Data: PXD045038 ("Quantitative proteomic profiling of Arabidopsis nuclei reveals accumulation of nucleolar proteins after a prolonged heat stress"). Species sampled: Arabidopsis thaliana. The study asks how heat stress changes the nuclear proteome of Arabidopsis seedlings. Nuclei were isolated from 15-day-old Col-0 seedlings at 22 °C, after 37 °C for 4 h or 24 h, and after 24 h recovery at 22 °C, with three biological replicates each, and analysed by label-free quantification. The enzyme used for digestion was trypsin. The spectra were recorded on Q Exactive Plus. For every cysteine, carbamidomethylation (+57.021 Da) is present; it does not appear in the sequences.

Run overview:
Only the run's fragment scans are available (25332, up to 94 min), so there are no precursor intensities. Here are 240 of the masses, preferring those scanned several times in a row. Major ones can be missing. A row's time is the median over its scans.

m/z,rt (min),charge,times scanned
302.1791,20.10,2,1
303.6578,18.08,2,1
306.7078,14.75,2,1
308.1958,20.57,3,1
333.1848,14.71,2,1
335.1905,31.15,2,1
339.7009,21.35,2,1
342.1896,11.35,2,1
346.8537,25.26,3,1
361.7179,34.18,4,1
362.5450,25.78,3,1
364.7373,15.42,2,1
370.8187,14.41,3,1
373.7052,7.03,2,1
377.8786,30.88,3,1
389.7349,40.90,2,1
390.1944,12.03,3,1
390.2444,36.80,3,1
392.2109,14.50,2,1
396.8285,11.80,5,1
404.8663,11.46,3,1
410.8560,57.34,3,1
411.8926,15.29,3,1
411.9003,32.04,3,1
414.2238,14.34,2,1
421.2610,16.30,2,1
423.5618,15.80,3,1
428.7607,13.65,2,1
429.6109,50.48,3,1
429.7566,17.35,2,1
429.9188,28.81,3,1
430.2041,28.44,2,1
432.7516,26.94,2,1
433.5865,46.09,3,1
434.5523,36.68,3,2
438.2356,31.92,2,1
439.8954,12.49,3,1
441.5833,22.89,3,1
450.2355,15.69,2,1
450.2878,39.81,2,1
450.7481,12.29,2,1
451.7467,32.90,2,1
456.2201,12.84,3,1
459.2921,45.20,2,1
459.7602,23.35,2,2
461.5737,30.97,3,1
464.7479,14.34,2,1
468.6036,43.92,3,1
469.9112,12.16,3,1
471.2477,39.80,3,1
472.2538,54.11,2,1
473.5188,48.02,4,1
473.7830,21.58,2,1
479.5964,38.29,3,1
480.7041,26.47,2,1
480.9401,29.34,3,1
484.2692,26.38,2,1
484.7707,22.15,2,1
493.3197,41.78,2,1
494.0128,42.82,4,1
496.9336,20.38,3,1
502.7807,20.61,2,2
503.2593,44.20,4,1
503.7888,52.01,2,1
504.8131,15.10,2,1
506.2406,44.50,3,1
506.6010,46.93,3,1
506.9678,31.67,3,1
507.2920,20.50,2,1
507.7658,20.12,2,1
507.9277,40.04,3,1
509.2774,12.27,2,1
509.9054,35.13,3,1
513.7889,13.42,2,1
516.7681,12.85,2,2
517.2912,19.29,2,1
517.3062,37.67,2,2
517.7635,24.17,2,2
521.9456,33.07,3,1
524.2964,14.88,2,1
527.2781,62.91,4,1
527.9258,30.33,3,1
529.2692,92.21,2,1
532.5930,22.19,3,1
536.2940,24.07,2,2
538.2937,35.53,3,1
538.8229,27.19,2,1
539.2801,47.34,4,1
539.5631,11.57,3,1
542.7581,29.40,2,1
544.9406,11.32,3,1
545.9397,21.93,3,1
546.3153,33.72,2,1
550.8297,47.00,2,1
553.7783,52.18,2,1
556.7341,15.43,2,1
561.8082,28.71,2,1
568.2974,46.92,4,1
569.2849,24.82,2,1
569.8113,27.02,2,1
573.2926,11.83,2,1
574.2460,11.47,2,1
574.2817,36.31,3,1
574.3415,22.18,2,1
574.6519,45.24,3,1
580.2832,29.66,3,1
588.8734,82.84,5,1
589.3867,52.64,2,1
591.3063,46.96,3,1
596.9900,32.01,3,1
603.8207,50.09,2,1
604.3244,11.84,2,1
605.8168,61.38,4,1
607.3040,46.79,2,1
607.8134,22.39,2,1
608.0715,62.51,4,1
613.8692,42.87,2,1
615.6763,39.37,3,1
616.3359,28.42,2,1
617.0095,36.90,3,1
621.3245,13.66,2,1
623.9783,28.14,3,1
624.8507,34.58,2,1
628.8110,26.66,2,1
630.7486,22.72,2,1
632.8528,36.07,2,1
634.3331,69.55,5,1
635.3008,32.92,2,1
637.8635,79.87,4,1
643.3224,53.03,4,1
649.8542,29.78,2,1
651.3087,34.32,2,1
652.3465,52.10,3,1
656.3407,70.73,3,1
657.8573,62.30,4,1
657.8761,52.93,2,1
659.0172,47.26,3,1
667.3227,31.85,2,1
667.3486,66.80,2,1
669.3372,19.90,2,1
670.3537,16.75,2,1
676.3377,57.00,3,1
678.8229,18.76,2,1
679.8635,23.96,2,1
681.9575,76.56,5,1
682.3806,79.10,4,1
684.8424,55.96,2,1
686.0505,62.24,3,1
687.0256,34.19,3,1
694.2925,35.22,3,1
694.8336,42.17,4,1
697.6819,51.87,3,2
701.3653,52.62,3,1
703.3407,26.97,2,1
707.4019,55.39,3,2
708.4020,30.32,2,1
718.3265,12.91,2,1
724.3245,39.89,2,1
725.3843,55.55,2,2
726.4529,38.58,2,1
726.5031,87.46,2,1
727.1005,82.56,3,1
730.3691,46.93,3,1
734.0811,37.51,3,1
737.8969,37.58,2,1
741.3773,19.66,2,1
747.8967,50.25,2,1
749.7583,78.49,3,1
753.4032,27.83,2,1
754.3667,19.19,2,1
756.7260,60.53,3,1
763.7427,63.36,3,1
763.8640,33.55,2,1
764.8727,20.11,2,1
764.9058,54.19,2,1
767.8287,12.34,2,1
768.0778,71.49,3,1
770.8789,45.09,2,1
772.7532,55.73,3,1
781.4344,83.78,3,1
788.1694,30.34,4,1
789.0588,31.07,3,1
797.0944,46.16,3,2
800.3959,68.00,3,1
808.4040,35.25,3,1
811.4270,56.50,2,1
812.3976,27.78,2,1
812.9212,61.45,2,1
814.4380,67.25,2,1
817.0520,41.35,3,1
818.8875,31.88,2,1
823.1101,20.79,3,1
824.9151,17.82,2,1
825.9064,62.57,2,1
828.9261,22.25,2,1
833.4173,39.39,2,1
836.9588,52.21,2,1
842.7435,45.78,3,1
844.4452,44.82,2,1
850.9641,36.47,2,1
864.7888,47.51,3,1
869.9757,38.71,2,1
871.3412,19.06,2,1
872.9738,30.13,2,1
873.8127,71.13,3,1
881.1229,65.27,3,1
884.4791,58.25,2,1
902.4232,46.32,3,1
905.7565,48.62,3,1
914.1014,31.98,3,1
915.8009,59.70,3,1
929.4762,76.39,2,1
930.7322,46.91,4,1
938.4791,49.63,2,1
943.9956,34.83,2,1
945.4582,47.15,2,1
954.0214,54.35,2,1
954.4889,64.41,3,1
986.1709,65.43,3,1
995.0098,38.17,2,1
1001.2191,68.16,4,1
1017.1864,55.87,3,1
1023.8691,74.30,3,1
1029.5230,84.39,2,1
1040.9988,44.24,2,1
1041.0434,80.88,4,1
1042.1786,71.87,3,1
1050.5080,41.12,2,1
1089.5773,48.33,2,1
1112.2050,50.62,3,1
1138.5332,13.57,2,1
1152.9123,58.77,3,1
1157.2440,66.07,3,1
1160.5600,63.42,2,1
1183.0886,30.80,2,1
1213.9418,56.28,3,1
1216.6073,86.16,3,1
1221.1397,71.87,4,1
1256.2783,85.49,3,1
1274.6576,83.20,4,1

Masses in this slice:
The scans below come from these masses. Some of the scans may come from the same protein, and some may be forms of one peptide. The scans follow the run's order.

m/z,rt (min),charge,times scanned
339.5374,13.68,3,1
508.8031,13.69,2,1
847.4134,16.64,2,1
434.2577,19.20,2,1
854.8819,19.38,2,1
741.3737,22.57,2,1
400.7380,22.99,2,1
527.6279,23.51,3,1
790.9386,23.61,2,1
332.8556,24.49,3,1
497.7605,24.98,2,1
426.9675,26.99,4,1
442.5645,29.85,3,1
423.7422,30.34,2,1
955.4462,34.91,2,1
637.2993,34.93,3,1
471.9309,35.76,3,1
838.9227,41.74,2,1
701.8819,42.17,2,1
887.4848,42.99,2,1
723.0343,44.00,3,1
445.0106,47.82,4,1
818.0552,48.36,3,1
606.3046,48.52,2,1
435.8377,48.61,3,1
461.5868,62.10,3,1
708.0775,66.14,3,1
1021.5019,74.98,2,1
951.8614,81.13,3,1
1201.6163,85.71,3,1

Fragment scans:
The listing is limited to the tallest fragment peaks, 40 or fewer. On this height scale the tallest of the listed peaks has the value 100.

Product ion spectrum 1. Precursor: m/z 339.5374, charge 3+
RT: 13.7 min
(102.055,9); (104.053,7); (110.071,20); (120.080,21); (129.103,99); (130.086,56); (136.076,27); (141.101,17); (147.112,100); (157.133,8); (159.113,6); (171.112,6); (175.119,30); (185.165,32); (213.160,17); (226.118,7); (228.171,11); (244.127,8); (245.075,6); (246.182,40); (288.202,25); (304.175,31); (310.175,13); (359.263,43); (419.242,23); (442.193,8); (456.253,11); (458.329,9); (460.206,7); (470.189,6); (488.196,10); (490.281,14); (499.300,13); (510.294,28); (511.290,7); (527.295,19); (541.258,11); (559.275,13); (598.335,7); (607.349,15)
Marked peaks: y1+ = 147.112, y2+ = 246.182, y3+ = 359.263, y4+ = 458.329, b2+ = 228.171, b5+ = 559.275, y1-H2O+ = 129.103, y1-NH3+ = 130.086, b5-H2O+ = 541.258, internal KDES = 460.206, immonium E = 102.055
Best hit: VKDESVLVK
Confidence: strong
Lower-ranked matches: DKVTDLVVK, very weak
More than one sequence is compatible with the scan.
Probably mixed in: IREGAAMIR, 3+, precursor 339.53. Ions: y1+ = 175.119, y2+ = 288.202, y3+ = 419.242, b4+ = 456.253, y4+ = 490.281, b5+ = 527.295

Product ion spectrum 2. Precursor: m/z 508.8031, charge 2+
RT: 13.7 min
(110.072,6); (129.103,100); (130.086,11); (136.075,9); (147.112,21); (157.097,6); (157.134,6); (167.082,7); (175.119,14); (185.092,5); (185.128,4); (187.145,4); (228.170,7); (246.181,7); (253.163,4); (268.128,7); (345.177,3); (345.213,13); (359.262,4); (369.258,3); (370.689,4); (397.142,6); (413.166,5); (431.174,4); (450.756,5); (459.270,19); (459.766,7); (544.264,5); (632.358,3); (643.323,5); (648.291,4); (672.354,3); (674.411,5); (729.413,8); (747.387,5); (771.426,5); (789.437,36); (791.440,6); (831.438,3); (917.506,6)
Same neutral mass as scan 1, in a different charge state and at about the same time. The peaks in common include that scan's b2+, y1+, y2+ and y3+.
Marked peaks: y1+ = 147.112, y2+ = 246.181, y3+ = 359.262, y6+ = 674.411, y7+ = 789.437, y8++ = 459.270, b2+ = 228.170, b7+ = 771.426, y1-H2O+ = 129.103, y1-NH3+ = 130.086, y8-NH3++ = 450.756
Best hit: VKDESVLVK
Confidence: very strong

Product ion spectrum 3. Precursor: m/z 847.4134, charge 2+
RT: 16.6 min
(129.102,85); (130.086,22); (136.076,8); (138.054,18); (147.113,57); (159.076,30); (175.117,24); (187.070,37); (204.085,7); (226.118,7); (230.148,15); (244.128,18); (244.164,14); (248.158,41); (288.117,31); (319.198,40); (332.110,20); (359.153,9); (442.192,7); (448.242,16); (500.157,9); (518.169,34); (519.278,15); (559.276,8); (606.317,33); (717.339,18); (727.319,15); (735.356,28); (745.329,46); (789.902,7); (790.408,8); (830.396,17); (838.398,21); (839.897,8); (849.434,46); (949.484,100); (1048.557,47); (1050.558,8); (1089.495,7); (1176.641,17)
Marked peaks: y1+ = 147.113, y2+ = 248.158, y3+ = 319.198, y4+ = 448.242, y5+ = 519.278, y6+ = 606.317, y7+ = 735.356, y9+ = 949.484, y10+ = 1048.557, y11+ = 1176.641, y15++ = 789.902, b2+ = 187.070, b3+ = 288.117, b5+ = 518.169, b7+ = 745.329, y1-H2O+ = 129.102, y1-NH3+ = 130.086, y2-H2O+ = 230.148, y7-H2O+ = 717.339, b5-H2O+ = 500.157, b7-H2O+ = 727.319, a2+ = 159.076, p-H2O++ = 838.398, internal DK = 244.128, internal TDD = 332.110, y15++ isotope = 790.408
Best hit: DATDDKVTIESAEATK
Confidence: very strong

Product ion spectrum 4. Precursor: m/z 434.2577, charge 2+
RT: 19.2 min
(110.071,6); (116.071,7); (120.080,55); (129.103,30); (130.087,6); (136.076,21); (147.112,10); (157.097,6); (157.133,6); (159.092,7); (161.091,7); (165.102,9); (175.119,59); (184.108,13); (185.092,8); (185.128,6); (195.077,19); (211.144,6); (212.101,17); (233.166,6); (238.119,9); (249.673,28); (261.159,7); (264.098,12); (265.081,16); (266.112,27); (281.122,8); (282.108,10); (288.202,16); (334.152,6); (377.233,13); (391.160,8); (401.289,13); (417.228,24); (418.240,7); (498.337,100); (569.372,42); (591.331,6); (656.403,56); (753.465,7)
Marked peaks: y1+ = 175.119, y2+ = 288.202, y3+ = 401.289, y4+ = 498.337, y4++ = 249.673, y5+ = 569.372, y6+ = 656.403, y7+ = 753.465, y7++ = 377.233, b2+ = 212.101, b2-NH3+ = 195.077, b3-H2O+ = 281.122, b3-NH3+ = 282.108, a2+ = 184.108, internal PS-CO = 157.097, internal PS = 185.092, internal PL = 211.144
Best hit: NPSAPLIR
Confidence: very strong

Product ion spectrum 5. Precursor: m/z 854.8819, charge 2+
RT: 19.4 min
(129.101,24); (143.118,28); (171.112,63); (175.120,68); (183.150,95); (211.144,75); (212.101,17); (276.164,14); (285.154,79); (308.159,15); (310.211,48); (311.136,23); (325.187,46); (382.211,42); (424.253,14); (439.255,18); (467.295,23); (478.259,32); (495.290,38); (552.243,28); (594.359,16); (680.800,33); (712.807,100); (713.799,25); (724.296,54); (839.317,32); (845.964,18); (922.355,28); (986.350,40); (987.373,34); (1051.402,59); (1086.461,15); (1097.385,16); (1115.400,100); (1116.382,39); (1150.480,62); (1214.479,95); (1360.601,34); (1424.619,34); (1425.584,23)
Marked peaks: y1+ = 175.120, y2+ = 276.164, y4+ = 552.243, y6+ = 724.296, y7+ = 839.317, y8+ = 986.350, y9+ = 1115.400, y10+ = 1214.479, y12+ = 1424.619, y12++ = 712.807, b2+ = 171.112, b3+ = 285.154, b4+ = 382.211, b5+ = 495.290, b6+ = 594.359, y8-CH4SO+ = 922.355, y9-CH4SO+ = 1051.402, y9-H2O+ = 1097.385, y12-CH4SO+ = 1360.601, y12-CH4SO++ = 680.800, b5-NH3+ = 478.259, a2+ = 143.118, a5+ = 467.295, internal PI-CO = 183.150, internal PI = 211.144, internal NP = 212.101, internal PIV = 310.211, internal NPI = 325.187, internal NPIV = 424.253, internal PIVE = 439.255
Best hit: VANPIVEM[Oxidation]DGDEM[Oxidation]TR
Confidence: very strong

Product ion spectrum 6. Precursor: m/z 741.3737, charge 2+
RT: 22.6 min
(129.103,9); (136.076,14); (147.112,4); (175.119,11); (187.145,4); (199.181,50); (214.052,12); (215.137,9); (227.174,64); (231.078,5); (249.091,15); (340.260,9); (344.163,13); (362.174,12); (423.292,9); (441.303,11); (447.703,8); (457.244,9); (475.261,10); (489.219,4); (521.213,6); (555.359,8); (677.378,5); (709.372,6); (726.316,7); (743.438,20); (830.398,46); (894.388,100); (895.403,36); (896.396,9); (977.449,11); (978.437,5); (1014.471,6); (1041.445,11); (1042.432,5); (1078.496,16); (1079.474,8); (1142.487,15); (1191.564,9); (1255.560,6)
Marked peaks: y1+ = 175.119, y6+ = 726.316, y8+ = 894.388, y8++ = 447.703, y9+ = 1041.445, y9++ = 521.213, y10+ = 1142.487, y11+ = 1255.560, b2+ = 227.174, b3+ = 340.260, b4+ = 441.303, y8-CH4SO+ = 830.398, y9-CH4SO++ = 489.219, y11-CH4SO+ = 1191.564, b4-H2O+ = 423.292, a2+ = 199.181, p-CH4SO++ = 709.372, internal IT-CO = 187.145, internal IT = 215.137, internal TM[Oxidation]-H2O = 231.078, internal TM[Oxidation] = 249.091, internal ITM[Oxidation]-H2O = 344.163, internal ITM[Oxidation] = 362.174, internal IITM[Oxidation] = 475.261
Best hit: LIITM[Oxidation]PASM[Oxidation]STER
Confidence: very strong

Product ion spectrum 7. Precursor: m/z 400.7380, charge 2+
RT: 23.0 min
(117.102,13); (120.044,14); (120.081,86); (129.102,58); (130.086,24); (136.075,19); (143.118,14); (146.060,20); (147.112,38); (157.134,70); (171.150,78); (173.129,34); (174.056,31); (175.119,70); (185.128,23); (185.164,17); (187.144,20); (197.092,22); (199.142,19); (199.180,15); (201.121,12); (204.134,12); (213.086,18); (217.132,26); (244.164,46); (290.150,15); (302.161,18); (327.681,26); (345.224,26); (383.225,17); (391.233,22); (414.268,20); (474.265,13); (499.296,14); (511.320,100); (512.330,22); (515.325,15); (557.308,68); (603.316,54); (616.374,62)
Marked peaks: y1+ = 147.112, y2+ = 244.164, y4+ = 414.268, b2+ = 201.121, b5+ = 557.308, y1-H2O+ = 129.102, y1-NH3+ = 130.086, a2+ = 173.129
Best hit: TVWGLPK
Confidence: weak

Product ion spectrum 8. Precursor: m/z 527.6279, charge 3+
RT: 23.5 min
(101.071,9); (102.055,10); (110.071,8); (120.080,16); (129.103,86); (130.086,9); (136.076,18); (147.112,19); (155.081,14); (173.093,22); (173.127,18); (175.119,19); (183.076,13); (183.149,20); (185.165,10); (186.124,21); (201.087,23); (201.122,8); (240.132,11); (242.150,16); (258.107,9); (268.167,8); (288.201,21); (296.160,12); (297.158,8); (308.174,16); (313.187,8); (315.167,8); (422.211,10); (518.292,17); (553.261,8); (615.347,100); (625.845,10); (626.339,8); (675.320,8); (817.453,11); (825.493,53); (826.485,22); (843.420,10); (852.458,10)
Marked peaks: y1+ = 175.119, y2+ = 288.201, y4+ = 518.292, y5+ = 615.347, y5++ = 308.174, y7+ = 825.493, b2+ = 201.087, y11-NH3++ = 625.845, b2-H2O+ = 183.076, b3-H2O+ = 296.160, b5-H2O+ = 553.261, a1+ = 102.055, a2+ = 173.093, internal GK = 186.124, internal LQ = 242.150, internal QE = 258.107, internal EGK-H2O = 297.158, internal ALQ = 313.187, internal EGK = 315.167, immonium Q = 101.071
Best hit: EALQEGKPIPTELR
Confidence: strong

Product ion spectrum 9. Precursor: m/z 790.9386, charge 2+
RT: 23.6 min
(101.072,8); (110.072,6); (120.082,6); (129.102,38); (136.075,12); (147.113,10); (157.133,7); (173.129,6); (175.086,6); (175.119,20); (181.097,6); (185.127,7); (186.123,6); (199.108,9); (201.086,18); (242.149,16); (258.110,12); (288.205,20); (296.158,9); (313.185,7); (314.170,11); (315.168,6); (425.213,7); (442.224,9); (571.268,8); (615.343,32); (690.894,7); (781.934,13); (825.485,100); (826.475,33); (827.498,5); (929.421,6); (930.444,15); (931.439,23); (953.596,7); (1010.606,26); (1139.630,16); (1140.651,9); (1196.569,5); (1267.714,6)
The same neutral mass as scan 8, in a different charge state and at about the same time. The peaks in common include that scan's b2+, y1+, y2+, y5+ and y7+.
Marked peaks: y1+ = 175.119, y2+ = 288.205, y5+ = 615.343, y7+ = 825.485, y8+ = 953.596, y9+ = 1010.606, y10+ = 1139.630, y11+ = 1267.714, y12++ = 690.894, b2+ = 201.086, b3+ = 314.170, b4+ = 442.224, b5+ = 571.268, b3-H2O+ = 296.158, p-H2O++ = 781.934, internal AL-CO = 157.133, internal PT-H2O = 181.097, internal AL = 185.127, internal GK = 186.123, internal PT = 199.108, internal LQ = 242.149, internal QE = 258.110, internal ALQ = 313.185, internal EGK = 315.168, immonium Q = 101.072
Best hit: EALQEGKPIPTELR
Confidence: very strong

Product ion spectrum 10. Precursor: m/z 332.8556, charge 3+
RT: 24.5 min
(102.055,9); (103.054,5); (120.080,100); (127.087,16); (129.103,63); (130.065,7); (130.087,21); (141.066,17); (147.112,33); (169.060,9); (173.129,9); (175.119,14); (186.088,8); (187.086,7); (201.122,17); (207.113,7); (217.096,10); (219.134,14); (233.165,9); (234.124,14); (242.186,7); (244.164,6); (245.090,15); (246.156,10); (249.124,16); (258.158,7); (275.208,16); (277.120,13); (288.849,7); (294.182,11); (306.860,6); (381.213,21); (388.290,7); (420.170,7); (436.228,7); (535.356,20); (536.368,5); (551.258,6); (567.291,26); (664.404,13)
Marked peaks: y1+ = 147.112, y2+ = 275.208, y3+ = 388.290, y4+ = 535.356, y5+ = 664.404, b2+ = 186.088, y1-H2O+ = 129.103, y1-NH3+ = 130.087, b2-NH3+ = 169.060, immonium E = 102.055, immonium F = 120.080
Best hit: ANFEFLKK
Confidence: very strong

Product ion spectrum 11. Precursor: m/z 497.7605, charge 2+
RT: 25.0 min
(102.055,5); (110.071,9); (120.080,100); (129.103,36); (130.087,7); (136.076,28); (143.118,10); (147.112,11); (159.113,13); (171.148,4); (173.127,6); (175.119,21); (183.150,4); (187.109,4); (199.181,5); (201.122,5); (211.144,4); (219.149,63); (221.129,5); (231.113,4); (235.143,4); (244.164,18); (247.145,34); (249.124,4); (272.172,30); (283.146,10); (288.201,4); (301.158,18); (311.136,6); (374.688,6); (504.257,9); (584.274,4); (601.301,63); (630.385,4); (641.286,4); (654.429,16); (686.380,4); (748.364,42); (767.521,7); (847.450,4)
Marked peaks: y1+ = 175.119, y4+ = 504.257, y5+ = 601.301, y5++ = 301.158, y6+ = 748.364, y6++ = 374.688, y7+ = 847.450, b2+ = 247.145, y5-NH3+ = 584.274, a2+ = 219.149, immonium F = 120.080
Best hit: FVFPNSQR
Confidence: very strong

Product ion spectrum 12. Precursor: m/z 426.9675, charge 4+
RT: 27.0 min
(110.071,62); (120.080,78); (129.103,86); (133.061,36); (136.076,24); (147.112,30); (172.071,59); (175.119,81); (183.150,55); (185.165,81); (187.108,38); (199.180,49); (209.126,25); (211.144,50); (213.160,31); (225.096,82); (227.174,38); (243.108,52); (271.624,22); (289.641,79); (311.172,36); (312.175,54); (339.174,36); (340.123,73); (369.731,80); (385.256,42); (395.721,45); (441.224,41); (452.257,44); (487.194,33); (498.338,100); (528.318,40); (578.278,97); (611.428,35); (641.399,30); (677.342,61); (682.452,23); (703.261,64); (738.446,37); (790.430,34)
Marked peaks: y1+ = 175.119, y2+ = 312.175, y3+ = 441.224, y4+ = 578.278, y4++ = 289.641, y5+ = 677.342, y5++ = 339.174, y6+ = 790.430, y6++ = 395.721, y7++ = 452.257, b2+ = 225.096, b3+ = 340.123, b4+ = 487.194, b6+ = 703.261, internal VI-CO = 185.165, internal IL-CO = 199.180, internal VI = 213.160, internal IL = 227.174, immonium H = 110.071, immonium F = 120.080
Best hit: SHDFTDVILVHEHR
Confidence: very strong

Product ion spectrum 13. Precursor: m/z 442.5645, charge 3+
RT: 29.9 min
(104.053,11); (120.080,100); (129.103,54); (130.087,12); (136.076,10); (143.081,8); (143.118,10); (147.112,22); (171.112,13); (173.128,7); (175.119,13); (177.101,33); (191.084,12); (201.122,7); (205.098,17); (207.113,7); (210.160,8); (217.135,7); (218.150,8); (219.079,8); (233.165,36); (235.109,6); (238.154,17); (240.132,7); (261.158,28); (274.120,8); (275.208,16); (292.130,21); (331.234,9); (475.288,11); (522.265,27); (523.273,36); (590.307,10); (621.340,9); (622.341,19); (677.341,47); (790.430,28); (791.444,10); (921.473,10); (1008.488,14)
Marked peaks: y1+ = 147.112, y2+ = 275.208, y4+ = 475.288, y5+ = 590.307, y6+ = 677.341, y7+ = 790.430, y8+ = 921.473, y9+ = 1008.488, b2+ = 171.112, y1-H2O+ = 129.103, y1-NH3+ = 130.087, a2+ = 143.118, internal IS-CO = 173.128, internal GF-CO = 177.101, internal SM-CO = 191.084, internal IS = 201.122, internal GF = 205.098, internal FS-CO = 207.113, internal SM = 219.079, internal FS = 235.109, internal GFS = 292.130, immonium M = 104.053, immonium F = 120.080
Best hit: IGFSMISDAEKK
Confidence: very strong

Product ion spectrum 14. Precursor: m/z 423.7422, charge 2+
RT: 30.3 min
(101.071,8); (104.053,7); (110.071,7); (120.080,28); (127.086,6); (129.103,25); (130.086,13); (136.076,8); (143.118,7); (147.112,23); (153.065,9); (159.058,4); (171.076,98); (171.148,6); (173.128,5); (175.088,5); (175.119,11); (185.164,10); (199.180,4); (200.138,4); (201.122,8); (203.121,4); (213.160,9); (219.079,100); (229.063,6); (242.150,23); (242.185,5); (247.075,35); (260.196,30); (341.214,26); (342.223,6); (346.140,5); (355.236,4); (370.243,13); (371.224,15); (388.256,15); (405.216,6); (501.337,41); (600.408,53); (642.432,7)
Marked peaks: y1+ = 147.112, y2+ = 260.196, y3+ = 388.256, y4+ = 501.337, y5+ = 600.408, b2+ = 247.075, b3+ = 346.140, y1-H2O+ = 129.103, y1-NH3+ = 130.086, y2-H2O+ = 242.185, y3-H2O+ = 370.243, y3-NH3+ = 371.224, b2-H2O+ = 229.063, a2+ = 219.079, internal VI-CO = 185.164, internal VI = 213.160, internal IQ = 242.150, immonium Q = 101.071, immonium M = 104.053
Best hit: DMVIQLK
Confidence: very strong

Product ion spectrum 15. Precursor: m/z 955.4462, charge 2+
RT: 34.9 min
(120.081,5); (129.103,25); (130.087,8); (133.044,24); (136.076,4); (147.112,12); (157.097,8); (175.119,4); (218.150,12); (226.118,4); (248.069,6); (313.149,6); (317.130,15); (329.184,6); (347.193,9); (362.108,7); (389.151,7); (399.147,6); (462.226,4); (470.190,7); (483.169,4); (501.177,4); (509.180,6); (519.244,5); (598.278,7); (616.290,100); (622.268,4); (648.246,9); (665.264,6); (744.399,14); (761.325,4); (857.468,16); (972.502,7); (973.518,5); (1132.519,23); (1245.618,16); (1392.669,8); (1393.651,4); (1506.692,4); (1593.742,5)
Marked peaks: y1+ = 147.112, y2+ = 218.150, y3+ = 347.193, y4+ = 462.226, y5+ = 519.244, y6+ = 616.290, y7+ = 744.399, y8+ = 857.468, y9+ = 972.502, y10+ = 1132.519, y11+ = 1245.618, y12+ = 1392.669, y14+ = 1593.742, b2+ = 157.097, b3+ = 317.130, b6+ = 665.264, y1-NH3+ = 130.087, y3-H2O+ = 329.184, y6-H2O+ = 598.278, b5-NH3+ = 501.177, b6-NH3+ = 648.246, b7-NH3+ = 761.325, a2+ = 129.103, internal CS = 248.069, internal LCD = 389.151, internal PGDE = 399.147, internal PGDEA = 470.190, internal CSNF = 509.180, immonium F = 120.081, immonium C(cam) = 133.044
Best hit: GVCSNFLCDLKPGDEAK
Confidence: very strong

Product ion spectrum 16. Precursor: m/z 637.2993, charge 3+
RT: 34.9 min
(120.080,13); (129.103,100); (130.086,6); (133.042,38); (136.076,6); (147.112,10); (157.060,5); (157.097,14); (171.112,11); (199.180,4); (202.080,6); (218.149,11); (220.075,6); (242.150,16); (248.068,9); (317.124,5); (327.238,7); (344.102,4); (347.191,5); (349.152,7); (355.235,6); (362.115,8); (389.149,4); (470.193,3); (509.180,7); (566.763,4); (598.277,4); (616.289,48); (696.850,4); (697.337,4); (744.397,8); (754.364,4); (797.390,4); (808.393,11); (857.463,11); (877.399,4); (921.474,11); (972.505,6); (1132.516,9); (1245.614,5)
Same neutral mass as scan 15, at another charge and at about the same time. The peaks in common include scan 15's y2+, y3+, y6+, y7+, y8+, y9+, y10+ and y11+.
Marked peaks: y1+ = 147.112, y2+ = 218.149, y3+ = 347.191, y6+ = 616.289, y7+ = 744.397, y8+ = 857.463, y9+ = 972.505, y10+ = 1132.516, y10++ = 566.763, y11+ = 1245.614, y12++ = 696.850, y14++ = 797.390, y15++ = 877.399, b2+ = 157.097, b3+ = 317.124, y1-NH3+ = 130.086, y6-H2O+ = 598.277, a2+ = 129.103, internal SN = 202.080, internal CS-CO = 220.075, internal CS = 248.068, internal CSN-H2O = 344.102, internal SNF = 349.152, internal CSN = 362.115, internal LCD = 389.149, internal CSNF = 509.180, immonium F = 120.080, immonium C(cam) = 133.042
Best hit: GVCSNFLCDLKPGDEAK
Confidence: very strong

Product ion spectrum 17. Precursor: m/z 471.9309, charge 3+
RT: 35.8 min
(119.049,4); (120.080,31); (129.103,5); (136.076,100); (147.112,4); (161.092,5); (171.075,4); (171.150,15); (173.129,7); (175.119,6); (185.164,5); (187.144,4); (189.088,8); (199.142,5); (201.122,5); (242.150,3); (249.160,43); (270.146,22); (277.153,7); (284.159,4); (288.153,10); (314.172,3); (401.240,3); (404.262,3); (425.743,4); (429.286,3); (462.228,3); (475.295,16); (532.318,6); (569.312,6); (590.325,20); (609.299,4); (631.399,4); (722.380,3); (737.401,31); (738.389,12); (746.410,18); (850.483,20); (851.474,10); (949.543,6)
Marked peaks: y1+ = 147.112, y3+ = 404.262, y4+ = 475.295, y5+ = 590.325, y6+ = 737.401, y7+ = 850.483, y7++ = 425.743, y8+ = 949.543, y10++ = 569.312, b2+ = 277.153, y1-H2O+ = 129.103, a2+ = 249.160, internal ST-CO = 161.092, internal ST-H2O = 171.075, internal LS-CO = 173.129, internal ST = 189.088, internal LS = 201.122, internal STV-H2O = 270.146, internal STV = 288.153, internal LSTV = 401.240, immonium F = 120.080, immonium Y = 136.076
Best hit: YLSTVLFDATRK
Confidence: very strong

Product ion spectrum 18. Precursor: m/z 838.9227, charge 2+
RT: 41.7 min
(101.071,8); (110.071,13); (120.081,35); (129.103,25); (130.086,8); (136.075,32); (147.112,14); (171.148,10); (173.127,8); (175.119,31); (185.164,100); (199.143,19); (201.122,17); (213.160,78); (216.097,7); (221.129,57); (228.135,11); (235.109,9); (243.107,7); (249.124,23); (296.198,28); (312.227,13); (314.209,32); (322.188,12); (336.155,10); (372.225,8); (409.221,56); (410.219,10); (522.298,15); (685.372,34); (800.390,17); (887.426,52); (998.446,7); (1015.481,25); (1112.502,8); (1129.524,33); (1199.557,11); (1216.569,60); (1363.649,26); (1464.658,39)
Marked peaks: y1+ = 175.119, y2+ = 322.188, y3+ = 409.221, y4+ = 522.298, y5+ = 685.372, y6+ = 800.390, y7+ = 887.426, y8+ = 1015.481, y9+ = 1129.524, y10+ = 1216.569, y11+ = 1363.649, y12+ = 1464.658, b2+ = 213.160, b3+ = 314.209, y8-NH3+ = 998.446, y9-NH3+ = 1112.502, b3-H2O+ = 296.198, a2+ = 185.164, internal VT-CO = 173.127, internal VT = 201.122, internal QS = 216.097, internal TF-CO = 221.129, internal FS = 235.109, internal NQ = 243.107, internal TF = 249.124, internal TFS = 336.155, immonium Q = 101.071, immonium F = 120.081, immonium Y = 136.075
Best hit: IVTFSNQSDYISFR
Confidence: very strong

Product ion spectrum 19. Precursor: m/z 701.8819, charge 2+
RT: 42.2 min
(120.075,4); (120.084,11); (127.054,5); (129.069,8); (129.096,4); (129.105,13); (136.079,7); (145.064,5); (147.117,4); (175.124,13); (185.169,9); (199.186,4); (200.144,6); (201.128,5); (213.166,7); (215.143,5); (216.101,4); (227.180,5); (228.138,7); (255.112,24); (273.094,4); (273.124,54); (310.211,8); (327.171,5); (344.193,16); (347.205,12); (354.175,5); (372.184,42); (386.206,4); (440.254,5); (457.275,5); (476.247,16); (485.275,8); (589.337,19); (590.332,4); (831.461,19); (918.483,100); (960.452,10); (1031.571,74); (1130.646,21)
Marked peaks: y3+ = 347.205, y4+ = 476.247, y5+ = 589.337, y7+ = 831.461, y8+ = 918.483, y9+ = 1031.571, y10+ = 1130.646, b3+ = 273.124, b4+ = 372.184, b5+ = 485.275, b3-H2O+ = 255.112, b4-H2O+ = 354.175, a4+ = 344.193
Best hit: GSQVISEIIETAR
Confidence: very strong

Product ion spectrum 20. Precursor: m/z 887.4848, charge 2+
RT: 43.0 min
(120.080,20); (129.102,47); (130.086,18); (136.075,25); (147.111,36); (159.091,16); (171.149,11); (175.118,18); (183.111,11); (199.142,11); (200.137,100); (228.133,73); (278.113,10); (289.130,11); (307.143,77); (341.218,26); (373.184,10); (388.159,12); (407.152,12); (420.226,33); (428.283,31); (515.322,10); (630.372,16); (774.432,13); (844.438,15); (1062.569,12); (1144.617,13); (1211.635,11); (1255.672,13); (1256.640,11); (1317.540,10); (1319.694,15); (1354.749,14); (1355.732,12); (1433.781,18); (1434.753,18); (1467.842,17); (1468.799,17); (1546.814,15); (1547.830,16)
Marked peaks: y1+ = 147.111, y2+ = 307.143, y3+ = 420.226, y5+ = 630.372, y8+ = 1062.569, y11+ = 1319.694, y12+ = 1433.781, y13+ = 1546.814, b2+ = 228.133, b3+ = 341.218, b10+ = 1144.617, b12+ = 1354.749, b13+ = 1467.842, y1-H2O+ = 129.102, y1-NH3+ = 130.086, a2+ = 200.137, immonium F = 120.080, y13+ isotope = 1547.830
Best hit: NILNGTVFREPIICK
Confidence: very strong

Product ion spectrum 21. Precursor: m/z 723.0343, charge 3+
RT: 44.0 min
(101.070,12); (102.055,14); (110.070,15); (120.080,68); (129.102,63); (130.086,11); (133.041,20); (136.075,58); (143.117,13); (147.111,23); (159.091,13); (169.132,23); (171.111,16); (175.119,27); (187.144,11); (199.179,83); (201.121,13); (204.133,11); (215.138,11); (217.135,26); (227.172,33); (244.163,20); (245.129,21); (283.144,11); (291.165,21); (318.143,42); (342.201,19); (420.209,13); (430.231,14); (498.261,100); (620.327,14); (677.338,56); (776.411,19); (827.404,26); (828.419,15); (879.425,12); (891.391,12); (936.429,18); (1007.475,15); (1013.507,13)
Marked peaks: y1+ = 147.111, y2+ = 204.133, y3+ = 291.165, y4+ = 420.209, y6+ = 620.327, y7+ = 677.338, y8+ = 776.411, y9+ = 936.429, y10+ = 1007.475, b2+ = 227.172, b3+ = 342.201, y1-H2O+ = 129.102, y1-NH3+ = 130.086, a2+ = 199.179, immonium E = 102.055, immonium F = 120.080, immonium C(cam) = 133.041
Best hit: LLDFTEKLEAACVGTVESGK
Confidence: very strong

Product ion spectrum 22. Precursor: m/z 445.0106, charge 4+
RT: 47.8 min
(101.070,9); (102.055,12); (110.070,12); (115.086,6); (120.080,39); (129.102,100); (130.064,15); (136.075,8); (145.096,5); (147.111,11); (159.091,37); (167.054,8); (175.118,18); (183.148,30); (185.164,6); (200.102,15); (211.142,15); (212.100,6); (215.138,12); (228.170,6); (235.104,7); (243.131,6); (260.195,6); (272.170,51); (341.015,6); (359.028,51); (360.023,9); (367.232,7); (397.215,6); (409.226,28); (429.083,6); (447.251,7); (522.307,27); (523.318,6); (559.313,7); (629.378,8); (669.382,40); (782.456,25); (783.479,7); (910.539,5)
Marked peaks: y1+ = 175.118, y2+ = 272.170, y3+ = 409.226, y4+ = 522.307, y5+ = 669.382, y6+ = 782.456, y7+ = 910.539, y7-NH3++ = 447.251, internal PL-CO = 183.148, internal AQ = 200.102, internal PL = 211.142, immonium Q = 101.070, immonium H = 110.070, immonium F = 120.080, immonium W = 159.091
Best hit: IKPLWGTAQLFLHPR
Confidence: very strong

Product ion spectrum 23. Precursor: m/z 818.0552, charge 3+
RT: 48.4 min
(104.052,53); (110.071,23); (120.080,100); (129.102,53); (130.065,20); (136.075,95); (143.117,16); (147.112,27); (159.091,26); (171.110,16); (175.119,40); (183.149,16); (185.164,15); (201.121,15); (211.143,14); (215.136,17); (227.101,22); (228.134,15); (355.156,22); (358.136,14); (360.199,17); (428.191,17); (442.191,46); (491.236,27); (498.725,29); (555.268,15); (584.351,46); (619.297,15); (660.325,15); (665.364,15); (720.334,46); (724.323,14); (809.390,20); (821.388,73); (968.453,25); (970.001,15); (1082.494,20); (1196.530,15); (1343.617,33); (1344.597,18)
Marked peaks: y1+ = 175.119, y3+ = 360.199, y4+ = 491.236, y5+ = 619.297, y6+ = 720.334, y7+ = 821.388, y8+ = 968.453, y9+ = 1082.494, y10+ = 1196.530, y11+ = 1343.617, b3+ = 358.136, b7++ = 442.191, b8++ = 498.725, b9++ = 555.268, internal PE = 227.101, internal PEQ = 355.156, immonium M = 104.052, immonium H = 110.071, immonium F = 120.080, immonium Y = 136.075
Best hit: MPEQYPHLIFNNFTTQMGQR
Confidence: very strong

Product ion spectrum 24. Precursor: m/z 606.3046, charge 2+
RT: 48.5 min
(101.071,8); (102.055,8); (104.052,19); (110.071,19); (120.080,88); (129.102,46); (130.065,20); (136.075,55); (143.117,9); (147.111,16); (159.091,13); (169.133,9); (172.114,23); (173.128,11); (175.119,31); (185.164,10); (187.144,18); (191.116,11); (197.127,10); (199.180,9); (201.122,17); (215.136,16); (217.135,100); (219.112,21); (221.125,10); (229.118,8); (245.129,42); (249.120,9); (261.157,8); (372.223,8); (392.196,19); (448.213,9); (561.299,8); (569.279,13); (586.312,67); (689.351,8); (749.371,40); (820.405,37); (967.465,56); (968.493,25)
Marked peaks: y1+ = 175.119, y4+ = 586.312, y5+ = 749.371, y6+ = 820.405, y7+ = 967.465, b2+ = 245.129, b3+ = 392.196, y4-NH3+ = 569.279, a2+ = 217.135, internal FA-CO = 191.116, internal FA = 219.112, internal LF = 261.157, immonium Q = 101.071, immonium M = 104.052, immonium F = 120.080, immonium Y = 136.075, immonium W = 159.091
Best hit: MLFAYPWQR
Confidence: very strong

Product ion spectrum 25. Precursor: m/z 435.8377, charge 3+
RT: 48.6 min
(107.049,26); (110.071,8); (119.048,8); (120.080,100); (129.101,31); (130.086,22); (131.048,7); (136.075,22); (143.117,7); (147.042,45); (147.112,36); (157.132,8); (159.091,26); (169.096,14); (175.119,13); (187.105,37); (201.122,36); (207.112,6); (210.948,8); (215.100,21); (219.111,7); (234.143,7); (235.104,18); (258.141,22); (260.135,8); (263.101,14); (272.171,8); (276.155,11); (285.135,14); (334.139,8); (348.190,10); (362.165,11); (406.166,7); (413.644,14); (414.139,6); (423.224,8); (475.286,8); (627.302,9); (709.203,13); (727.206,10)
Marked peaks: nothing assigned
Best hit: no confident match

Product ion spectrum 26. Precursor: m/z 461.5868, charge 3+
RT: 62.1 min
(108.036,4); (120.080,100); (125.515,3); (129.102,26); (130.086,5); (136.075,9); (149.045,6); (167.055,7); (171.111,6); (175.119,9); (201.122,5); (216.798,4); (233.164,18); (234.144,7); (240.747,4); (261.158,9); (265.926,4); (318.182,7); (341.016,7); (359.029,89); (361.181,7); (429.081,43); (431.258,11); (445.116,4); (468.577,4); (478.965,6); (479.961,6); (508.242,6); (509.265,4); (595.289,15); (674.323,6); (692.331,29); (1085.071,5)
Marked peaks: y1+ = 175.119, y3+ = 361.181, y4+ = 508.242, y5+ = 595.289, y6+ = 692.331, b2+ = 261.158, b4+ = 431.258, y6-H2O+ = 674.323, a2+ = 233.164, internal VA = 171.111, internal FVA = 318.182, immonium F = 120.080
Best hit: LFVAIFPSFGER
Confidence: very strong

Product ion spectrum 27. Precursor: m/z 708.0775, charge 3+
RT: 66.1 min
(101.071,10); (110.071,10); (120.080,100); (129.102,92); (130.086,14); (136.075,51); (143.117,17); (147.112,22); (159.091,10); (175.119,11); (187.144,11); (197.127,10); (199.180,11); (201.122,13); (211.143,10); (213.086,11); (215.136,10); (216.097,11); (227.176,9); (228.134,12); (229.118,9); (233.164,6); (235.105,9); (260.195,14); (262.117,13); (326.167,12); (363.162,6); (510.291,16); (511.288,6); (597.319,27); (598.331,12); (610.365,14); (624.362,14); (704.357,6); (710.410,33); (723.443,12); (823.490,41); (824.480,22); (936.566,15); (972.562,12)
Marked peaks: y1+ = 147.112, y2+ = 260.195, y4+ = 510.291, y5+ = 597.319, y6+ = 710.410, y7+ = 823.490, y8+ = 936.566, b5+ = 511.288, b6+ = 624.362, b7+ = 723.443, b8+ = 824.480, y1-H2O+ = 129.102, y1-NH3+ = 130.086, a2+ = 143.117, internal TL-CO = 187.144, internal TL-H2O = 197.127, internal LL-CO = 199.180, internal VT = 201.122, internal PD = 213.086, internal TL = 215.136, internal NT = 216.097, internal LL = 227.176, internal DI = 229.118, internal FN = 262.117, internal PDI = 326.167, internal TFN = 363.162, immonium F = 120.080, immonium Y = 136.075
Best hit: GLKPDIVTFNTLLLSSYLK
Confidence: very strong

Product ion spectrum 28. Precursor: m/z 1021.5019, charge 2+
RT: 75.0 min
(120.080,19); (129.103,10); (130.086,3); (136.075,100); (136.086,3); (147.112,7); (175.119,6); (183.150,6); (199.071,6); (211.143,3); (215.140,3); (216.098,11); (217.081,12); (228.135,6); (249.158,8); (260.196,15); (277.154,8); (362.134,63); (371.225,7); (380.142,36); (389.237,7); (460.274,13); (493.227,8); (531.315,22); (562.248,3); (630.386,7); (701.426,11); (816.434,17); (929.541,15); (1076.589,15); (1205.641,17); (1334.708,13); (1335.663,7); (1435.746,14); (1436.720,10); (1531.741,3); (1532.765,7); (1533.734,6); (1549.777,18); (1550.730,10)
Marked peaks: y1+ = 147.112, y2+ = 260.196, y3+ = 389.237, y4+ = 460.274, y5+ = 531.315, y6+ = 630.386, y7+ = 701.426, y8+ = 816.434, y9+ = 929.541, y10+ = 1076.589, y11+ = 1205.641, y12+ = 1334.708, y13+ = 1435.746, y14+ = 1549.777, b2+ = 217.081, b3+ = 380.142, b4+ = 493.227, y1-H2O+ = 129.103, y1-NH3+ = 130.086, y3-H2O+ = 371.225, y14-H2O+ = 1531.741, y14-NH3+ = 1532.765, b2-H2O+ = 199.071, b3-H2O+ = 362.134, internal NT = 216.098, internal LN = 228.135, internal YL-CO = 249.158, internal YL = 277.154, immonium F = 120.080, immonium Y = 136.075
Best hit: DTYLNTEEFIDAVAAELK
Confidence: very strong

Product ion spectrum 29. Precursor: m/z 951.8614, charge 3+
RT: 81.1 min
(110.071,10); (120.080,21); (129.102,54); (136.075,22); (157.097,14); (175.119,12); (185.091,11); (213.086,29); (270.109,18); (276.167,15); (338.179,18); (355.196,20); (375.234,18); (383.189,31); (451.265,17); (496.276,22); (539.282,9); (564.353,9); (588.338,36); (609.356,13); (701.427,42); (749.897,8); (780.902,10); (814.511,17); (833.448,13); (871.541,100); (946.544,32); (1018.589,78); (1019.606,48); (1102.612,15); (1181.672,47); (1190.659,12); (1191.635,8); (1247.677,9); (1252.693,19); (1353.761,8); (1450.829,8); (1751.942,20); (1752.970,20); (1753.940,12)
Marked peaks: y1+ = 175.119, y2+ = 276.167, y3+ = 375.234, y5+ = 588.338, y6+ = 701.427, y7+ = 814.511, y8+ = 871.541, y9+ = 1018.589, y10+ = 1181.672, y11+ = 1252.693, y12+ = 1353.761, y13+ = 1450.829, y16+ = 1751.942, b2+ = 157.097, b6+ = 539.282, b11+ = 1102.612, b23++ = 1190.659, a2+ = 129.102, internal PD-CO = 185.091, internal PD = 213.086, internal PDG = 270.109, internal ISH = 338.179, internal PDGL = 383.189, internal IISH = 451.265, internal PDGLI = 496.276, internal PDGLII = 609.356, immonium H = 110.071, immonium F = 120.080, immonium Y = 136.075
Best hit: GVPDGLIISHLPFGPTAYFGLLNVVTR
Confidence: very strong

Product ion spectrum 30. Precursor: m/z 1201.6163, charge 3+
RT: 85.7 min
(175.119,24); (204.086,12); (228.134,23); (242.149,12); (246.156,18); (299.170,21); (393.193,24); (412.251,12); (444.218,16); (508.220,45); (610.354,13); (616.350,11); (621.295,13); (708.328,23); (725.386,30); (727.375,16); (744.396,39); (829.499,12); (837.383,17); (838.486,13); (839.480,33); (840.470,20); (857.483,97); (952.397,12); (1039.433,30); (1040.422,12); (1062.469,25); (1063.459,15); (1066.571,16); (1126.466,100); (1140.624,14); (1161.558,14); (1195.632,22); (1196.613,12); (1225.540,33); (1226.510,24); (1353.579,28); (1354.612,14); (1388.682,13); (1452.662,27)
Marked peaks: y1+ = 175.119, y2+ = 246.156, y3+ = 393.193, y4+ = 508.220, y5+ = 621.295, y6+ = 708.328, y7+ = 837.383, y8+ = 952.397, y9+ = 1039.433, y10+ = 1126.466, y11+ = 1225.540, y12+ = 1353.579, y13+ = 1452.662, b2+ = 242.149, b3+ = 299.170, b4+ = 412.251, b8+ = 744.396, b9+ = 857.483, b12+ = 1140.624, y4-CH4SO+ = 444.218, y10-CH4SO+ = 1062.469, b8-NH3+ = 727.375, b9-H2O+ = 839.480, b9-NH3+ = 840.470, p-H2O+++ = 1195.632, internal LN = 228.134, internal PSVLNV = 610.354
Best hit: IQGIGAGFIPSVLNVDLIDEVVQVSSDESIDM[Oxidation]AR
Confidence: very strong

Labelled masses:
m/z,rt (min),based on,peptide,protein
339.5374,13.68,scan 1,VKDESVLVK,STKL1
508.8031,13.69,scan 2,VKDESVLVK,STKL1
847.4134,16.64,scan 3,DATDDKVTIESAEATK,CICDH
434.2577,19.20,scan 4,NPSAPLIR,hypothetical protein (A0A7G2E270)
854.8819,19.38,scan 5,VANPIVEM[Oxidation]DGDEM[Oxidation]TR,CICDH
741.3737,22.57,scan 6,LIITM[Oxidation]PASM[Oxidation]STER,OASA1
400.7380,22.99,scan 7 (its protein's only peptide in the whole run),TVWGLPK (only a guess),"T8F5.15, if the peptide is right (rests on one peptide)"
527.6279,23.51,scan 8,EALQEGKPIPTELR,hypothetical protein (A0A7G2E270)
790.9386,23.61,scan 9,EALQEGKPIPTELR,hypothetical protein (A0A7G2E270)
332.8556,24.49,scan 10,ANFEFLKK,XYLA
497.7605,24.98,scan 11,FVFPNSQR,hypothetical protein (A0A7G2E270)
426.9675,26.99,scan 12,SHDFTDVILVHEHR,hypothetical protein (A0A7G2E270)
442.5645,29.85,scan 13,IGFSMISDAEKK,OASA1
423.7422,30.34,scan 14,DMVIQLK,At1g04680 (or a close relative)
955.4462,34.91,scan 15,GVCSNFLCDLKPGDEAK,LFNR1
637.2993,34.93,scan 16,GVCSNFLCDLKPGDEAK,LFNR1
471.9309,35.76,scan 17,YLSTVLFDATRK,OASA1
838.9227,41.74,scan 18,IVTFSNQSDYISFR,hypothetical protein (A0A7G2E270)
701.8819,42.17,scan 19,GSQVISEIIETAR,hypothetical protein (A0A7G2E270)
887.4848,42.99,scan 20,NILNGTVFREPIICK,CICDH
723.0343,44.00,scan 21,LLDFTEKLEAACVGTVESGK,CICDH
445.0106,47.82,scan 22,IKPLWGTAQLFLHPR,XYLA
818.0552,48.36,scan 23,MPEQYPHLIFNNFTTQMGQR,hypothetical protein (A0A7G2E270)
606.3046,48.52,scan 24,MLFAYPWQR,SPPA
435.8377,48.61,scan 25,no label,-
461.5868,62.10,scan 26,LFVAIFPSFGER,OASA1
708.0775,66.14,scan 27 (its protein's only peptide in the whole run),GLKPDIVTFNTLLLSSYLK,At1g55890 (rests on one peptide)
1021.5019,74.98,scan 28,DTYLNTEEFIDAVAAELK,CICDH
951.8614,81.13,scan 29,GVPDGLIISHLPFGPTAYFGLLNVVTR,hypothetical protein (A0A7G2E270)
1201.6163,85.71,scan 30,IQGIGAGFIPSVLNVDLIDEVVQVSSDESIDM[Oxidation]AR,OASA1

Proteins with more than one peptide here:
- Scans 3, 5, 20, 21 and 28: 5 peptides of Cytosolic isocitrate dehydrogenase [NADP] (CICDH, Q9SRZ6). These scans cover residues 8-22, 52-67, 103-117, 352-371 and 388-405 of its 410 residues.
- Scans 4, 8, 9, 11, 12, 18, 19, 23 and 29: 8 peptides of hypothetical protein (AT9943_LOCUS4530, A0A7G2E270). These scans cover residues 34-47, 92-99, 113-120, 124-177, 189-208 and 227-240 of its 301 residues.
- Scans 6, 13, 17, 26 and 30: 5 peptides of Cysteine synthase 1 (OASA1, P47998). These scans cover residues 49-60, 93-105, 223-256 and 290-313 of its 322 residues.
- Scans 10 and 22: 2 peptides of Xylose isomerase (XYLA, Q9FKK7). These scans cover residues 126-133 and 176-190 of its 477 residues.